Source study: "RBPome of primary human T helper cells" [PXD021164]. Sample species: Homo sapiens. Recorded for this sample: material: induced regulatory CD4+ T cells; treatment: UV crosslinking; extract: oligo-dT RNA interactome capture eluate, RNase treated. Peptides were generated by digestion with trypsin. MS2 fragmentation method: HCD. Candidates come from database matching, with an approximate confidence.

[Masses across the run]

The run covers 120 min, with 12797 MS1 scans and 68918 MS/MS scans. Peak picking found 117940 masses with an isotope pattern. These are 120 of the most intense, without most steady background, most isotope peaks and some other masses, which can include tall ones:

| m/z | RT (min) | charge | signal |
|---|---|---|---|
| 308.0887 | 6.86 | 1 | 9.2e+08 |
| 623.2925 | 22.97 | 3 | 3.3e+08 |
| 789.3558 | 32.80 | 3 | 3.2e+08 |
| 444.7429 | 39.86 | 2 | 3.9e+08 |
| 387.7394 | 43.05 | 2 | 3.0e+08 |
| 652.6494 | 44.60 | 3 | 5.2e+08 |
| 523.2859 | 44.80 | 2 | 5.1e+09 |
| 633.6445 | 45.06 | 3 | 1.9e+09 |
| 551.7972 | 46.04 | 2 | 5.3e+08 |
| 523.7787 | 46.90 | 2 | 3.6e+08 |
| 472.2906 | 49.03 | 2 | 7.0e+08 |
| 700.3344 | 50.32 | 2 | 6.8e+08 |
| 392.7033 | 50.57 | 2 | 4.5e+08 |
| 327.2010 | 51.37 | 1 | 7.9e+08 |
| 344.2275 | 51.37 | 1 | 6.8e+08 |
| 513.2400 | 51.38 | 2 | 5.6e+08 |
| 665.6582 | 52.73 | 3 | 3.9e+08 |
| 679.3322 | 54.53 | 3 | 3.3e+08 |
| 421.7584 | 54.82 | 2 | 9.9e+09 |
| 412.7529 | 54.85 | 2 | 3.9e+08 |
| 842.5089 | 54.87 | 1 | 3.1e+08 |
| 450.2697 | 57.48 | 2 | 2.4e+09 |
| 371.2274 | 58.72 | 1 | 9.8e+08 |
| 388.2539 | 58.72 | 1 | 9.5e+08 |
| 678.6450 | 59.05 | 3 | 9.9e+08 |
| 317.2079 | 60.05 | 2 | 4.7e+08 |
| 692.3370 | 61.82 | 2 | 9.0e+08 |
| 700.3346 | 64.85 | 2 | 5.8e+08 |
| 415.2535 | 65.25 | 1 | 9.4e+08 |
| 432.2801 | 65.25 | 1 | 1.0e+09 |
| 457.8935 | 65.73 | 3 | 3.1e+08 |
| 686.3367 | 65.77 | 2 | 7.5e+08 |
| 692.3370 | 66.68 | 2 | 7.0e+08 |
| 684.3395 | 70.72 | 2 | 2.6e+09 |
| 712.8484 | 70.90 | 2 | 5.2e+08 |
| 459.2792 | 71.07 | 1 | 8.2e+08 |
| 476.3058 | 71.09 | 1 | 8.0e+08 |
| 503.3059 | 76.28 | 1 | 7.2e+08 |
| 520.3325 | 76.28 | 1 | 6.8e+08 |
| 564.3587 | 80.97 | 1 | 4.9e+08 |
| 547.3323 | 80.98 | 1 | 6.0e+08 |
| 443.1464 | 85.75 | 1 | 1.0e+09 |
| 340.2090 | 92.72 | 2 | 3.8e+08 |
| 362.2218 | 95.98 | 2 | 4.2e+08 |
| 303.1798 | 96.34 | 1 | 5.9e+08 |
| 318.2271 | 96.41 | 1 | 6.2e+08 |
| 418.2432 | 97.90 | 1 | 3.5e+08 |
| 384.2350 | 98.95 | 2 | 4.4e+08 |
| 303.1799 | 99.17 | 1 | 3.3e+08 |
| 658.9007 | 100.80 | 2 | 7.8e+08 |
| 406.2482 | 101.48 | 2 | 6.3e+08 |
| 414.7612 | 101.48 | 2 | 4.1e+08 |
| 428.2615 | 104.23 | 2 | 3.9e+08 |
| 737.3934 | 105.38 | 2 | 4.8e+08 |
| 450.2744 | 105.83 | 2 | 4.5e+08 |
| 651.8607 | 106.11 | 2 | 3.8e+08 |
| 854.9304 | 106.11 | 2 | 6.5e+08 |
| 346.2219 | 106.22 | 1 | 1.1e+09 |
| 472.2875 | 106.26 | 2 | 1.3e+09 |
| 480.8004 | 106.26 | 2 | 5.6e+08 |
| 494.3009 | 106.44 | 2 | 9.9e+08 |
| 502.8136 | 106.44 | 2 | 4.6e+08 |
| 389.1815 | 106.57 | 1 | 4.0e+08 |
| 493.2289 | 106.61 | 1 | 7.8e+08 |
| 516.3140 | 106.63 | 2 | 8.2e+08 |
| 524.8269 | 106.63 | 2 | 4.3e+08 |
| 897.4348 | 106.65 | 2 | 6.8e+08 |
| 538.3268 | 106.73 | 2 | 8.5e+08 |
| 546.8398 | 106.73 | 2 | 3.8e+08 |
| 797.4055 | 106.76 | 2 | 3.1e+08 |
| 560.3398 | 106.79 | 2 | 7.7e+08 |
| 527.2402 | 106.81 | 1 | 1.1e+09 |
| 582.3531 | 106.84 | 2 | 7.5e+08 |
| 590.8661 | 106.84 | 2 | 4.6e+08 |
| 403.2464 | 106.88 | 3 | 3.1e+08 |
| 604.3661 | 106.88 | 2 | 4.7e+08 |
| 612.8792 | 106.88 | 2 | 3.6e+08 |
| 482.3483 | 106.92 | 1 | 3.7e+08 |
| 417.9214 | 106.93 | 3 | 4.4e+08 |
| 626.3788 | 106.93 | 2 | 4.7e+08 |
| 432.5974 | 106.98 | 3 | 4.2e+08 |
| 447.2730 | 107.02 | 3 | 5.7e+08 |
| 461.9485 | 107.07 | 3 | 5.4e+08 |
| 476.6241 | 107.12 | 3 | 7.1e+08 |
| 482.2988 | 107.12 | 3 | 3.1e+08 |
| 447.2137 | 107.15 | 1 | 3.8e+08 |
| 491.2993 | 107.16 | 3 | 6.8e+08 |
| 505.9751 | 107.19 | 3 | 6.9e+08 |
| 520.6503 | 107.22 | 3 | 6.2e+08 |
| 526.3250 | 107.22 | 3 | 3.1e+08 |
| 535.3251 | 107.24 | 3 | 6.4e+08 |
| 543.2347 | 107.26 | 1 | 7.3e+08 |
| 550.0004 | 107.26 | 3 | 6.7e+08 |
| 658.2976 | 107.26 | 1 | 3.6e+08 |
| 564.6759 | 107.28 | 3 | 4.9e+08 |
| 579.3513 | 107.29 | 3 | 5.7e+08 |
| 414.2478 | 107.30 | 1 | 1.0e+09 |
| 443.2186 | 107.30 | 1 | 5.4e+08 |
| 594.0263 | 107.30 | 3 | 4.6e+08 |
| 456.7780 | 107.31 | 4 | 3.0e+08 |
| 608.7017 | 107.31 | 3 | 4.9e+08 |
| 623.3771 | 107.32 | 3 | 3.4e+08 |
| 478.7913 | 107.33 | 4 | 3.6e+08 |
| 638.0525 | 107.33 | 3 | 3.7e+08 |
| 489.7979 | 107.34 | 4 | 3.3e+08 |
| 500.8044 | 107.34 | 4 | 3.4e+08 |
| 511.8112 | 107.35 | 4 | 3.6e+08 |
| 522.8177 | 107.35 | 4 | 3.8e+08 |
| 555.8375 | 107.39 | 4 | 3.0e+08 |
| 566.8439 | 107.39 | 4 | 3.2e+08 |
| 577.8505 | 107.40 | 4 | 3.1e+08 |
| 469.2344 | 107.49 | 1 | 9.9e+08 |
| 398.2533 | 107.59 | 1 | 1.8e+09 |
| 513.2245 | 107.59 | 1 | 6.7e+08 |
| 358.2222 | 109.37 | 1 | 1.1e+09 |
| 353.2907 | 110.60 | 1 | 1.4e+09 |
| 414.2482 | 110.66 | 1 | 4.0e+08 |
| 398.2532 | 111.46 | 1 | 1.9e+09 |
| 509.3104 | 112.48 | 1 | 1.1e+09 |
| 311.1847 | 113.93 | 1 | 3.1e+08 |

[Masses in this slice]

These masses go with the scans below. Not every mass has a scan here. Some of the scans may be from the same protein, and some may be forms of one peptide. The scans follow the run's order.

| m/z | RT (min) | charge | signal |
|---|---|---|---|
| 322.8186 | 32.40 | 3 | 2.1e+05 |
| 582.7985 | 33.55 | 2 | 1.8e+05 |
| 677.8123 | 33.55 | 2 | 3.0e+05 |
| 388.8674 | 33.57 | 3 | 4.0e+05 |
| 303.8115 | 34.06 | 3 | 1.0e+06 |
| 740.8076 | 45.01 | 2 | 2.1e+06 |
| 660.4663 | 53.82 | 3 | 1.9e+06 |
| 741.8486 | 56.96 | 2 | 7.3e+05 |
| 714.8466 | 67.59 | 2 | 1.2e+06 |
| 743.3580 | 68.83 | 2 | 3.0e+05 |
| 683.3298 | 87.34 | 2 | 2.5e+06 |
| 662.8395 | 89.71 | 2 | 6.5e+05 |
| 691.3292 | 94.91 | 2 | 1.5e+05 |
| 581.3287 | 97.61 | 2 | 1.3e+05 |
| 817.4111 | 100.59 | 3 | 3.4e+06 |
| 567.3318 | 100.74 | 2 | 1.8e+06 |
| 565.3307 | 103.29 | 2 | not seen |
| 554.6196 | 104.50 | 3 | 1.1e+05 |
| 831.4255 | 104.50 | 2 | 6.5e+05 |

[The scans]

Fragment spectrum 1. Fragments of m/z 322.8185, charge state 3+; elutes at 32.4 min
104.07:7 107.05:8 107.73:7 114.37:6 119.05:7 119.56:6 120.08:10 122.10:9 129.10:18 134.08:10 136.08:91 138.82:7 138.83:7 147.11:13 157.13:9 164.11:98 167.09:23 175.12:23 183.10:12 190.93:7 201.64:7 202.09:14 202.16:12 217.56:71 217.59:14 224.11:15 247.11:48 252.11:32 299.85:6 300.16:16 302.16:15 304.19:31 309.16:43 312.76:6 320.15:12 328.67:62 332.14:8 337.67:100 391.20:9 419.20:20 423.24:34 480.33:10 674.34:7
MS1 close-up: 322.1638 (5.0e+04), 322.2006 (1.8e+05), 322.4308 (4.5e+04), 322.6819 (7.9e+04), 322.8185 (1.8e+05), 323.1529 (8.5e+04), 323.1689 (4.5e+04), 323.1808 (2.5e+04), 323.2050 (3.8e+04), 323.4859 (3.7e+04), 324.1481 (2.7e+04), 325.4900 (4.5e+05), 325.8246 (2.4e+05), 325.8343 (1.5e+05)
Labelled peaks: 175.12 y1, 423.24 y3, 309.16 y4(2+), 674.34 y5, 337.67 y5(2+), 419.20 y6(2+), 300.16 y4-18(2+), 328.67 y5-18(2+), 224.11 internal GH[Carbamidomethyl]-28, 252.11 internal GH[Carbamidomethyl], 120.08 immonium F, 136.08 immonium Y
Assignment: EYGH[Carbamidomethyl]TFR (strong, 90%)
Source protein: Small ribosomal subunit protein mS39 (PTCD3, Q96EY7)

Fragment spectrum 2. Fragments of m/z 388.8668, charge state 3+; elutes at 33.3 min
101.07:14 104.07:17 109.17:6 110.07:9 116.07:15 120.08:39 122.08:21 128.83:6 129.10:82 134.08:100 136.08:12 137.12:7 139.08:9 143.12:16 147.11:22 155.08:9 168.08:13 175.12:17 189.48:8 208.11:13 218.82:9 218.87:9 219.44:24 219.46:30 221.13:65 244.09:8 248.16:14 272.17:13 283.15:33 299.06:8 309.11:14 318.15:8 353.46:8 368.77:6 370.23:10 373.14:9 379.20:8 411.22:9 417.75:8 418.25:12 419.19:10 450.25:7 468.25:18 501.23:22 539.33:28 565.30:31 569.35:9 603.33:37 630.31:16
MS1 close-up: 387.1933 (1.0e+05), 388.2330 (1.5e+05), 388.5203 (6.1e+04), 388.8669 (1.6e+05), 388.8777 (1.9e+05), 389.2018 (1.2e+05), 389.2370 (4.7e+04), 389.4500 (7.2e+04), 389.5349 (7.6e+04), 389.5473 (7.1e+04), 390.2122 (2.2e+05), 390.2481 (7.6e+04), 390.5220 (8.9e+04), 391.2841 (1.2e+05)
Labelled peaks: 147.11 y1, 248.16 y2, 411.22 y3, 468.25 y4, 565.30 y5, 283.15 y5(2+), 501.23 b4, 129.10 y1-18, 116.07 y2-17(2+), 136.08 immonium Y
Assignment: KNEEVPGYTK (very strong, 99%)
Source protein: 5'-3' exoribonuclease 1 (XRN1, Q8IZH2)

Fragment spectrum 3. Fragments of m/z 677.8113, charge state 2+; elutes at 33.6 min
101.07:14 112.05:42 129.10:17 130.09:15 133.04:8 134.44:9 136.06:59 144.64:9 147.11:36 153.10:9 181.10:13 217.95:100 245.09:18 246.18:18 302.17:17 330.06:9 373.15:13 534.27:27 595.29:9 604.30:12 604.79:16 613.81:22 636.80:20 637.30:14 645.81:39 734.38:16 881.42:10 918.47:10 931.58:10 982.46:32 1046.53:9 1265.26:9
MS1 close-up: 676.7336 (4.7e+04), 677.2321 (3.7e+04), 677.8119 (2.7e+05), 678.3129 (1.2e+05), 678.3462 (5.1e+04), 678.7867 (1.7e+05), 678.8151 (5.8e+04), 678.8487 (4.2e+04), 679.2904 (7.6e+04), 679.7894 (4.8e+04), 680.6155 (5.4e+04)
Labelled peaks: 147.11 y1, 246.18 y2, 534.27 y4, 734.38 y6, 881.42 y7, 982.46 y8, 604.30 y10(2+), 245.09 b2, 373.15 b3, 129.10 y1-18, 130.09 y1-17, 918.47 y8-64, 1046.53 y9-64, 595.29 y10-18(2+), 181.10 b2-64, 645.81 parent-64(2+), 101.07 immonium Q, 133.04 immonium C(cam)
Assignment: M[Oxidation]PQTM[Oxidation]TVC[Carbamidomethyl]QVK (very strong, 99%)
Source protein: 5'-3' exoribonuclease 1 (XRN1, Q8IZH2)

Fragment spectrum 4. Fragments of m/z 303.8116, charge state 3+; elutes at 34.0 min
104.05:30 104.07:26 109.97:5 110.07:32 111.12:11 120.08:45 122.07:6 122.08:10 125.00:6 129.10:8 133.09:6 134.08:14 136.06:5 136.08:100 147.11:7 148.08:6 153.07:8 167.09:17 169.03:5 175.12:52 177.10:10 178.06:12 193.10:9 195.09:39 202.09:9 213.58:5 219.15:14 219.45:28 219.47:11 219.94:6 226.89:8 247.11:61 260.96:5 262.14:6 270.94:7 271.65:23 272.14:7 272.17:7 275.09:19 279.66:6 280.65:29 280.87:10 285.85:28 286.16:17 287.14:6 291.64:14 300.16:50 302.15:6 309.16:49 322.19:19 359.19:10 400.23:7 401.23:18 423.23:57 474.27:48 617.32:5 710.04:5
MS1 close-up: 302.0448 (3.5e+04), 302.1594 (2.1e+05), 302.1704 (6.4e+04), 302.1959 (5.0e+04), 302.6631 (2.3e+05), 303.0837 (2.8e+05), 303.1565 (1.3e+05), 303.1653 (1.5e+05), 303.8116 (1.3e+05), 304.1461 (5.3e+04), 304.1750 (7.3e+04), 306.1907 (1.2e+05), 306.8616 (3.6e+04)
Relative to scan 1, the neutral mass is about 57.02 Da lighter. The peaks in common include scan 1's y1 and y3. Shifted by that mass, divided by the ion's charge: that scan's y4(2+) to 280.65, y5 to 617.32, y5(2+) to 309.16.
Labelled peaks: 175.12 y1, 322.19 y2, 423.23 y3, 280.65 y4(2+), 617.32 y5, 309.16 y5(2+), 271.65 y4-18(2+), 300.16 y5-18(2+), 167.09 internal GH-28, 195.09 internal GH, 110.07 immonium H, 120.08 immonium F, 136.08 immonium Y
Assignment: EYGHTFR (very strong, 98%)
Source protein: Small ribosomal subunit protein mS39 (PTCD3, Q96EY7)

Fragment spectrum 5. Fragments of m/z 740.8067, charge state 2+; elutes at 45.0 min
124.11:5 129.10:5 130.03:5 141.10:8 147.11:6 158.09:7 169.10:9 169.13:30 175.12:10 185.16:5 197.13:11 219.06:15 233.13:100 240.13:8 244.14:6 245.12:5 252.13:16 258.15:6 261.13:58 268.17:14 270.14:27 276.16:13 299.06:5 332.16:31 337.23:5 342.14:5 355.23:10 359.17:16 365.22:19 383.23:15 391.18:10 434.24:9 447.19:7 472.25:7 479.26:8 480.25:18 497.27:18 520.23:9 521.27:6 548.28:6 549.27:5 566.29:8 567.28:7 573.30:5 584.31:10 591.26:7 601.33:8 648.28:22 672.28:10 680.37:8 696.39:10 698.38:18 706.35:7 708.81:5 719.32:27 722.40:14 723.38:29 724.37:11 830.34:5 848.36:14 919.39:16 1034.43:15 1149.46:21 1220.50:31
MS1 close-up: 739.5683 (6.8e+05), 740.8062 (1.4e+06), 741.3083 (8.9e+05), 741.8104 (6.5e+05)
Labelled peaks: 147.11 y1, 276.16 y2, 391.18 y3, 520.23 y4, 591.26 y5, 648.28 y6, 719.32 y7, 848.36 y8, 919.39 y9, 1034.43 y10, 1149.46 y11, 1220.50 y12, 261.13 b2, 332.16 b3, 447.19 b4, 129.10 y1-18, 258.15 y2-18, 830.34 y8-18, 197.13 b2-64, 268.17 b3-64, 233.13 a2, 708.81 parent-64(2+)
Assignment: M[Oxidation]LADDAEAGAEDEK (very strong, 99%)
Source protein: Zinc finger CCCH domain-containing protein 4 (ZC3H4, Q9UPT8)

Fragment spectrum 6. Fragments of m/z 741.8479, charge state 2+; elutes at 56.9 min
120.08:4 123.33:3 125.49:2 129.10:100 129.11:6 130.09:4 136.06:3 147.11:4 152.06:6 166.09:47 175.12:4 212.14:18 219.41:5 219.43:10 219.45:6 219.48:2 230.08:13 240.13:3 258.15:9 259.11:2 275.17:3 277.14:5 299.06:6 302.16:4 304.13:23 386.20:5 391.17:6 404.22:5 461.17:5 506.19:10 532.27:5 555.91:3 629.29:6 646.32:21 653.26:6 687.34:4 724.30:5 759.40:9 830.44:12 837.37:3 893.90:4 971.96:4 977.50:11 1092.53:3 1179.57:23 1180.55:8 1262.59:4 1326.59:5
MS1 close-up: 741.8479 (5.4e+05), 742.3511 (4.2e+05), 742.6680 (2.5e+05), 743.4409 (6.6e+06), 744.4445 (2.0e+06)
Labelled peaks: 147.11 y1, 275.17 y2, 404.22 y3, 532.27 y4, 646.32 y5, 759.40 y6, 830.44 y7, 977.50 y8, 1092.53 y9, 1179.57 y10, 1326.59 y11, 304.13 b2, 391.17 b3, 506.19 b4, 653.26 b5, 724.30 b6, 837.37 b7, 130.09 y1-17, 258.15 y2-17, 386.20 y3-18, 629.29 y5-17, 1262.59 y11-64, 240.13 b2-64, 129.10 a1, 120.08 immonium F
Assignment: [Carbamidomethyl]-VM[Oxidation]SDFAINQEQK (strong, 90%)
Source protein: Small ribosomal subunit protein mS39 (PTCD3, Q96EY7)

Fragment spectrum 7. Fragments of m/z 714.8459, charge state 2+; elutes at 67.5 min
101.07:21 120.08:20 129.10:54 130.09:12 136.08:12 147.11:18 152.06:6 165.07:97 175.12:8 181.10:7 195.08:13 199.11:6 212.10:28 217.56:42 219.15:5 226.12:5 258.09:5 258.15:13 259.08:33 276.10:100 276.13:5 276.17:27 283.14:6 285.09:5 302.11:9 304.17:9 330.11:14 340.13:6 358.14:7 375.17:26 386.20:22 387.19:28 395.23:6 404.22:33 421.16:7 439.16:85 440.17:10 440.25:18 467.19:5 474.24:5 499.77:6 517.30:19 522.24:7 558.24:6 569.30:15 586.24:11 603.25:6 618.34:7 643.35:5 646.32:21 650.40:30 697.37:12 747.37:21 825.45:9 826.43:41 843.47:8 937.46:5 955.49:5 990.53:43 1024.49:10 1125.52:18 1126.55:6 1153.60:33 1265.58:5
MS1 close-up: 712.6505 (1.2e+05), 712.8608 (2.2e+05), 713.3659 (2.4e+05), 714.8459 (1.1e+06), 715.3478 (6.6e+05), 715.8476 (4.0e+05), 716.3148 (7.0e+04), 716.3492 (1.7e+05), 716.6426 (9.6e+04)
Labelled peaks: 147.11 y1, 404.22 y3, 517.30 y4, 618.34 y5, 843.47 y7, 990.53 y8, 1153.60 y9, 276.10 b2, 439.16 b3, 586.24 b4, 129.10 y1-18, 130.09 y1-17, 258.15 y2-18, 386.20 y3-18, 387.19 y3-17, 825.45 y7-18, 826.43 y7-17, 212.10 b2-64, 258.09 b2-18, 259.08 b2-17, 375.17 b3-64, 421.16 b3-18, 522.24 b4-64, 558.24 a4, 181.10 internal PT-18, 199.11 internal PT, 226.12 internal QP, 440.25 internal QPTI, 474.24 internal FQPT, 101.07 immonium Q, 120.08 immonium F, 136.08 immonium Y
Assignment: M[Oxidation]QYFQPTIQEK (very strong, 99%)
Source protein: 5'-3' exoribonuclease 1 (XRN1, Q8IZH2)

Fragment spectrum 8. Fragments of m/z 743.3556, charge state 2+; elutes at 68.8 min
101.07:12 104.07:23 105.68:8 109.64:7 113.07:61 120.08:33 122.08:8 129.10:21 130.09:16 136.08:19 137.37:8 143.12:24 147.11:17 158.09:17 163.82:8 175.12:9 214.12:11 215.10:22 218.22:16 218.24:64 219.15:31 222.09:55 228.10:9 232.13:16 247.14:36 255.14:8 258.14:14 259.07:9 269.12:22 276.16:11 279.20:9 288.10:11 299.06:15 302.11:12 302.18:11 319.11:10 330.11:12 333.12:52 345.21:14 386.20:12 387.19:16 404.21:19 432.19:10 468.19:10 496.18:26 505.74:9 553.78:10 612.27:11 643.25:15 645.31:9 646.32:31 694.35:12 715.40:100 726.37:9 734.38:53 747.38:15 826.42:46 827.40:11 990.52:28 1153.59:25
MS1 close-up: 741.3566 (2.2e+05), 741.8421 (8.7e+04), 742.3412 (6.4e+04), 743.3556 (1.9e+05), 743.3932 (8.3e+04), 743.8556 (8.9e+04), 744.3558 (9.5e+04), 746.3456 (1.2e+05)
Relative to scan 7, the neutral mass is about 57.02 Da heavier. Shared peaks include scan 7's y1, y3, y8 and y9. Moved by the same mass: that scan's b2 to 333.12, b3 to 496.18, b4 to 643.25.
Labelled peaks: 147.11 y1, 276.16 y2, 404.21 y3, 715.40 y6, 990.52 y8, 1153.59 y9, 333.12 b2, 496.18 b3, 643.25 b4, 129.10 y1-18, 130.09 y1-17, 258.14 y2-18, 386.20 y3-18, 387.19 y3-17, 826.42 y7-17, 269.12 b2-64, 432.19 b3-64, 468.19 a3, 101.07 immonium Q, 120.08 immonium F, 136.08 immonium Y
Assignment: [Carbamidomethyl]-M[Oxidation]QYFQPTIQEK (moderate, 75%)
Source protein: 5'-3' exoribonuclease 1 (XRN1, Q8IZH2), if the peptide is right

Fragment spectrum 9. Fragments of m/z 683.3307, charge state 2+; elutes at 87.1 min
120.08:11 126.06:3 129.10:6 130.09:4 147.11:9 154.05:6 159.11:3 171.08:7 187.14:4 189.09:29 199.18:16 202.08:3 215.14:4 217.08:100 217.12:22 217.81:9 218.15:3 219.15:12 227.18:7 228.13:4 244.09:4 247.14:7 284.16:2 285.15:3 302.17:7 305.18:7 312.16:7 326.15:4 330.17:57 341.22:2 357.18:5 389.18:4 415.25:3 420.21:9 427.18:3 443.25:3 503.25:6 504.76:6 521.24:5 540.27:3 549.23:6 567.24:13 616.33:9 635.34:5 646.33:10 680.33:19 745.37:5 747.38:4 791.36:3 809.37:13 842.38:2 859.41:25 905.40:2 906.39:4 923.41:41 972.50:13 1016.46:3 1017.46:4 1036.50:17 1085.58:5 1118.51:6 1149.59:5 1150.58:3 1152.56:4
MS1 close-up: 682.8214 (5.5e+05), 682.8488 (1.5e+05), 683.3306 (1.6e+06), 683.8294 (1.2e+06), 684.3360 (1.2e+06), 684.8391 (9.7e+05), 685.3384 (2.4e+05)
Labelled peaks: 147.11 y1, 218.15 y2, 305.18 y3, 420.21 y4, 567.24 y5, 680.33 y6, 809.37 y7, 923.41 y8, 1036.50 y9, 1149.59 y10, 217.08 b2, 330.17 b3, 443.25 b4, 129.10 y1-18, 130.09 y1-17, 503.25 y5-64, 549.23 y5-18, 616.33 y6-64, 745.37 y7-64, 791.36 y7-18, 859.41 y8-64, 905.40 y8-18, 906.39 y8-17, 972.50 y9-64, 1085.58 y10-64, 312.16 b3-18, 540.27 b5-17, 189.09 a2, 302.17 a3, 415.25 a4, 199.18 internal LL-28, 227.18 internal LL, 228.13 internal LN, 244.09 internal NE, 341.22 internal LLN, 357.18 internal LNE
Assignment: SELLNELM[Oxidation]DSAK (very strong, 99%)
Source protein: Small ribosomal subunit protein mS39 (PTCD3, Q96EY7)

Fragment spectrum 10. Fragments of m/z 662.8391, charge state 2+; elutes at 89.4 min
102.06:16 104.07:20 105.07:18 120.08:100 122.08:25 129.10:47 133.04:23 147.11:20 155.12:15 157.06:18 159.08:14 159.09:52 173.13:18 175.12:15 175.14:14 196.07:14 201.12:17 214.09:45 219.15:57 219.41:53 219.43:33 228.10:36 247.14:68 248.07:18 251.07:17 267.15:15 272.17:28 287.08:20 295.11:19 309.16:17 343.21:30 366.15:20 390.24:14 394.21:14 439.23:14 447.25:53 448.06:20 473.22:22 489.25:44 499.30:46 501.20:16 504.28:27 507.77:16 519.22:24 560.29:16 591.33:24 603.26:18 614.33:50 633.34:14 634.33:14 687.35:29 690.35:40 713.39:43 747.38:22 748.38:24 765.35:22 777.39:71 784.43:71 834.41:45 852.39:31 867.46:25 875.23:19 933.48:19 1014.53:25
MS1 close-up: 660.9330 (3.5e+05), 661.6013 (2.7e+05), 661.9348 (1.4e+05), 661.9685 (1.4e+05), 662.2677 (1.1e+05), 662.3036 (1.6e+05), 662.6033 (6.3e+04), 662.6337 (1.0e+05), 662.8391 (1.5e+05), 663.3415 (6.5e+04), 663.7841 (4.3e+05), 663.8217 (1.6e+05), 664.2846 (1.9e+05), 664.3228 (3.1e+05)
Labelled peaks: 175.12 y1, 272.17 y2, 343.21 y3, 499.30 y5, 614.33 y6, 713.39 y7, 784.43 y8, 247.14 b2, 394.21 b3, 867.46 y9-64, 219.15 a2, 366.15 internal FM[Oxidation]A, 120.08 immonium F
Assignment: VFFM[Oxidation]AVDGVAPR (very strong, 99%)
Source protein: 5'-3' exoribonuclease 1 (XRN1, Q8IZH2)

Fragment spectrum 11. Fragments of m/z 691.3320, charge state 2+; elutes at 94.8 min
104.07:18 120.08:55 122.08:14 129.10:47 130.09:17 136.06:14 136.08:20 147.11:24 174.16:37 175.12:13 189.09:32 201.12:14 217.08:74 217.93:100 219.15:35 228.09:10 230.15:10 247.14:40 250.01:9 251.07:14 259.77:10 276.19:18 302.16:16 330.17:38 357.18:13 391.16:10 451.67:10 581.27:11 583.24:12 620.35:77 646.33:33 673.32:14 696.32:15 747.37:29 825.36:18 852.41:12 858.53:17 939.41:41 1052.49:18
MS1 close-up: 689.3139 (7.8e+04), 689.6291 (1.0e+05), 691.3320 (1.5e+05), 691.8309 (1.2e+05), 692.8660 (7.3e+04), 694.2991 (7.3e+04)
Against scan 9, the neutral mass is about 16.00 Da heavier. Recurring here: scan 9's b2, b3 and y1. Shifted by that mass: scan 9's y5 to 583.24, y6 to 696.32, y7 to 825.36, y8 to 939.41, y9 to 1052.49.
Labelled peaks: 147.11 y1, 583.24 y5, 696.32 y6, 825.36 y7, 939.41 y8, 1052.49 y9, 217.08 b2, 330.17 b3, 129.10 y1-18, 130.09 y1-17, 201.12 y2-17, 189.09 a2
Assignment: SELLNELM[Dioxidation]DSAK (strong, 85%)
Source protein: Small ribosomal subunit protein mS39 (PTCD3, Q96EY7)

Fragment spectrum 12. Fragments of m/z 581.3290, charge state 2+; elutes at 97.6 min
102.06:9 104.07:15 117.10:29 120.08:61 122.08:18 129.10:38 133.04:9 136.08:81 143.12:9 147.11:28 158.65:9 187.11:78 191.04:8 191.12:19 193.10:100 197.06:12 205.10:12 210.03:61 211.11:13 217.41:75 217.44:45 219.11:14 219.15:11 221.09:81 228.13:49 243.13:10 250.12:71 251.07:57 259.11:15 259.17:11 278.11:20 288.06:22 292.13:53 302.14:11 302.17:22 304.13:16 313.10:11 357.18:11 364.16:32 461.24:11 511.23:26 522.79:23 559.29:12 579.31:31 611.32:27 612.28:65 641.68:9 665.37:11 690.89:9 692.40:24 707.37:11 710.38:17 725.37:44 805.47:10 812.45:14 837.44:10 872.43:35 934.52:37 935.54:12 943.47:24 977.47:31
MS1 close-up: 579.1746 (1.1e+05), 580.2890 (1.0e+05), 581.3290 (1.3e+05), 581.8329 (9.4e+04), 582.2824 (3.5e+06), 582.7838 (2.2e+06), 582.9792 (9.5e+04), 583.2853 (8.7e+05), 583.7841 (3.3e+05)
Labelled peaks: 147.11 y1, 579.31 y4, 692.40 y5, 805.47 y6, 934.52 y7, 228.13 b2, 357.18 b3, 129.10 y1-18, 461.24 y3-17, 522.79 y8-18(2+), 211.11 b2-17, 102.06 immonium E
Assignment: VQEIITW[Dioxidation]LK (weak, 40%)
Source protein: 5'-3' exoribonuclease 1 (XRN1, Q8IZH2), if the peptide is right

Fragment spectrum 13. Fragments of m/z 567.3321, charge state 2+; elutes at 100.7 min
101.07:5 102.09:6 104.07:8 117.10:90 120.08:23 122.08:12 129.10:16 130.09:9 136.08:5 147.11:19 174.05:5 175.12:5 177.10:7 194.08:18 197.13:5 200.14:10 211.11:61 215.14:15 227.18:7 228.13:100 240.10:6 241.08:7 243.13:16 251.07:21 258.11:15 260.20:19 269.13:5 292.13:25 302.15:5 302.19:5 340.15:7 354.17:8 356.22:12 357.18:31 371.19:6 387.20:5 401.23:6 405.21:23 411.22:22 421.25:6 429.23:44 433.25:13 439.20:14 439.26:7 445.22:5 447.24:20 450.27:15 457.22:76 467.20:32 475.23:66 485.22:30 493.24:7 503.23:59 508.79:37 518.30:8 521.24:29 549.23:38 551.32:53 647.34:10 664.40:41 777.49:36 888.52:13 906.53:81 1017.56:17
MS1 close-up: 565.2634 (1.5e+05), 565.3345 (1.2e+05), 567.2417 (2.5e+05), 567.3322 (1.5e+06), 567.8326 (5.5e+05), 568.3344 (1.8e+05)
Labelled peaks: 147.11 y1, 260.20 y2, 450.27 y3, 551.32 y4, 664.40 y5, 777.49 y6, 906.53 y7, 228.13 b2, 357.18 b3, 129.10 y1-18, 130.09 y1-17, 433.25 y3-17, 888.52 y7-18, 1017.56 y8-17, 508.79 y8-18(2+), 211.11 b2-17, 340.15 b3-17, 200.14 a2, 356.22 internal EII, 371.19 internal QEI, 387.20 internal ITW[Trp->Kynurenin]-18, 405.21 internal ITW[Trp->Kynurenin], 518.30 internal IITW[Trp->Kynurenin], 101.07 immonium Q
Assignment: VQEIITW[Trp->Kynurenin]LK (strong, 90%)
Source protein: 5'-3' exoribonuclease 1 (XRN1, Q8IZH2)

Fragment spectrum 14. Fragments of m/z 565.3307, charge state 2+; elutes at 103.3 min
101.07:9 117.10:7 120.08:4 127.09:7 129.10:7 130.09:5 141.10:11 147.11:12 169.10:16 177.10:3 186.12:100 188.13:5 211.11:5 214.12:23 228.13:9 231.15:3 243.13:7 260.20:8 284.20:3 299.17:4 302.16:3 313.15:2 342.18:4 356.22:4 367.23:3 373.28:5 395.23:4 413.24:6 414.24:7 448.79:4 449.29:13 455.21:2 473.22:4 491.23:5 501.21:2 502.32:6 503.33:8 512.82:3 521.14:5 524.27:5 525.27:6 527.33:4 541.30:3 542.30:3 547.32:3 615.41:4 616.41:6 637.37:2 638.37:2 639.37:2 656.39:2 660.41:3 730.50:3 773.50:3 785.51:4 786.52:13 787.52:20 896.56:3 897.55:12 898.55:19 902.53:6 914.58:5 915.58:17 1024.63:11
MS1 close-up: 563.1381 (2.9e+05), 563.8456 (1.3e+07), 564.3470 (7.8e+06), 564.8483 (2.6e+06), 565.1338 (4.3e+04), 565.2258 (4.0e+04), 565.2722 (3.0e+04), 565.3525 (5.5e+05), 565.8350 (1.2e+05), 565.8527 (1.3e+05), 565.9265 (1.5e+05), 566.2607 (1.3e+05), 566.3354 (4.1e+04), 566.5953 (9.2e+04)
Against scan 13, the neutral mass is about 4.00 Da lighter. Shared peaks include scan 13's b2, y1 and y2. Moved by the same mass: scan 13's y4 to 547.32, y5 to 660.41, y6 to 773.50, y7 to 902.53.
Labelled peaks: 147.11 y1, 260.20 y2, 547.32 y4, 660.41 y5, 773.50 y6, 902.53 y7, 228.13 b2, 129.10 y1-18, 130.09 y1-17, 211.11 b2-17, 101.07 immonium Q
Assignment: VQEIITWLK (strong, 90%)
Source protein: 5'-3' exoribonuclease 1 (XRN1, Q8IZH2)
Looks chimeric with: NVQGIIEILK (2+), giving 214.12 b2, 342.18 b3, 373.28 y3, 502.32 y4, 785.51 y7

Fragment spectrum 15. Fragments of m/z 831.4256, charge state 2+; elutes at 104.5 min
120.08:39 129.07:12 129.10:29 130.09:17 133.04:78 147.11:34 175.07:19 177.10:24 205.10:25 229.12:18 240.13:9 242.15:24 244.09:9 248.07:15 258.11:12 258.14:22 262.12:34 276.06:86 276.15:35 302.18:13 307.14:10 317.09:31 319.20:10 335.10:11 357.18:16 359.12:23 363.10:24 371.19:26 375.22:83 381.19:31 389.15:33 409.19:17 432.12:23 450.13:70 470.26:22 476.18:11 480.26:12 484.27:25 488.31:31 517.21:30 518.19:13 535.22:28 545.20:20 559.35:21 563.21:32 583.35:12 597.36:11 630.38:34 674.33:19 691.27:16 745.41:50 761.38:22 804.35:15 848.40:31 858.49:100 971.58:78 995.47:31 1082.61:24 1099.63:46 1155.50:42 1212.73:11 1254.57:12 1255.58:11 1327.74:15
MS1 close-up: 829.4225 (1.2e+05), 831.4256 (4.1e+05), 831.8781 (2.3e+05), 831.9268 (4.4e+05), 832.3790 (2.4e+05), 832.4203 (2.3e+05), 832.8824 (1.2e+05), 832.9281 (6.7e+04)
Labelled peaks: 147.11 y1, 276.15 y2, 375.22 y3, 488.31 y4, 559.35 y5, 630.38 y6, 745.41 y7, 858.49 y8, 971.58 y9, 1099.63 y10, 1212.73 y11, 1327.74 y12, 175.07 b2, 335.10 b3, 450.13 b4, 563.21 b5, 691.27 b6, 804.35 b7, 129.10 y1-18, 130.09 y1-17, 258.14 y2-18, 1082.61 y10-17, 317.09 b3-18, 432.12 b4-18, 545.20 b5-18, 535.22 a5, 229.12 internal DL, 242.15 internal LQ, 248.07 internal SC[Carbamidomethyl], 258.11 internal DAA, 276.06 internal C[Carbamidomethyl]D, 357.18 internal DLQ, 363.10 internal SC[Carbamidomethyl]D, 371.19 internal LDAA, 389.15 internal C[Carbamidomethyl]DL, 470.26 internal DLQI, 476.18 internal SC[Carbamidomethyl]DL, 517.21 internal C[Carbamidomethyl]DLQ, 133.04 immonium C(cam)
Assignment: SSC[Carbamidomethyl]DLQILDAAIVEK (very strong, 99%)
Source protein: 5'-3' exoribonuclease 1 (XRN1, Q8IZH2)
Looks chimeric with: GFGFVC[Carbamidomethyl]FSSPEEATK (2+), giving 205.10 b2, 262.12 b3, 319.20 y3, 409.19 b4, 674.33 y6, 848.40 y8, 995.47 y9, 1155.50 y10, 1254.57 y11

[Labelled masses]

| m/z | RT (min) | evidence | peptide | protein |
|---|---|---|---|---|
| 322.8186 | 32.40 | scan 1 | EYGH[Carbamidomethyl]TFR | PTCD3 |
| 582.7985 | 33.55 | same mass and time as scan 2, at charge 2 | KNEEVPGYTK | XRN1 |
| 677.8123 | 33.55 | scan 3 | M[Oxidation]PQTM[Oxidation]TVC[Carbamidomethyl]QVK | XRN1 |
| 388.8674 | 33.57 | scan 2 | KNEEVPGYTK | XRN1 |
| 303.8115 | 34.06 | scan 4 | EYGHTFR | PTCD3 |
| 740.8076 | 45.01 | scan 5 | M[Oxidation]LADDAEAGAEDEK | ZC3H4 |
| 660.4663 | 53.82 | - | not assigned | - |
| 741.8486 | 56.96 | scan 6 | [Carbamidomethyl]-VM[Oxidation]SDFAINQEQK | PTCD3 |
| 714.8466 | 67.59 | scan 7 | M[Oxidation]QYFQPTIQEK | XRN1 |
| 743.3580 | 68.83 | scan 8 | [Carbamidomethyl]-M[Oxidation]QYFQPTIQEK (uncertain) | XRN1, if the peptide is right |
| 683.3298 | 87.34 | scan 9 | SELLNELM[Oxidation]DSAK | PTCD3 |
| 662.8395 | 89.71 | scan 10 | VFFM[Oxidation]AVDGVAPR | XRN1 |
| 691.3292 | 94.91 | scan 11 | SELLNELM[Dioxidation]DSAK | PTCD3 |
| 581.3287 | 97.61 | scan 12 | VQEIITW[Dioxidation]LK (only a guess) | XRN1, if the peptide is right |
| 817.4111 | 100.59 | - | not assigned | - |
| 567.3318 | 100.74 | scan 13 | VQEIITW[Trp->Kynurenin]LK | XRN1 |
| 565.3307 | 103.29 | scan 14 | VQEIITWLK | XRN1 |
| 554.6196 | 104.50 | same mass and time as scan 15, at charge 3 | SSC[Carbamidomethyl]DLQILDAAIVEK | XRN1 |
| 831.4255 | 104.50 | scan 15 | SSC[Carbamidomethyl]DLQILDAAIVEK | XRN1 |

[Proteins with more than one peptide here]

- Scans 1, 4, 6, 9 and 11: 3 peptides of Small ribosomal subunit protein mS39 (PTCD3, Q96EY7). These scans cover residues 518-524, 608-619 and 649-660 of its 689 residues.
- Scans 2, 3, 7, 10, 13, 14 and 15: 6 peptides of 5'-3' exoribonuclease 1 (XRN1, Q8IZH2). These scans cover residues 80-91, 962-971, 1027-1035, 1045-1059, 1246-1256 and 1465-1475 of its 1706 residues. Scans 8 and 12 may belong here too.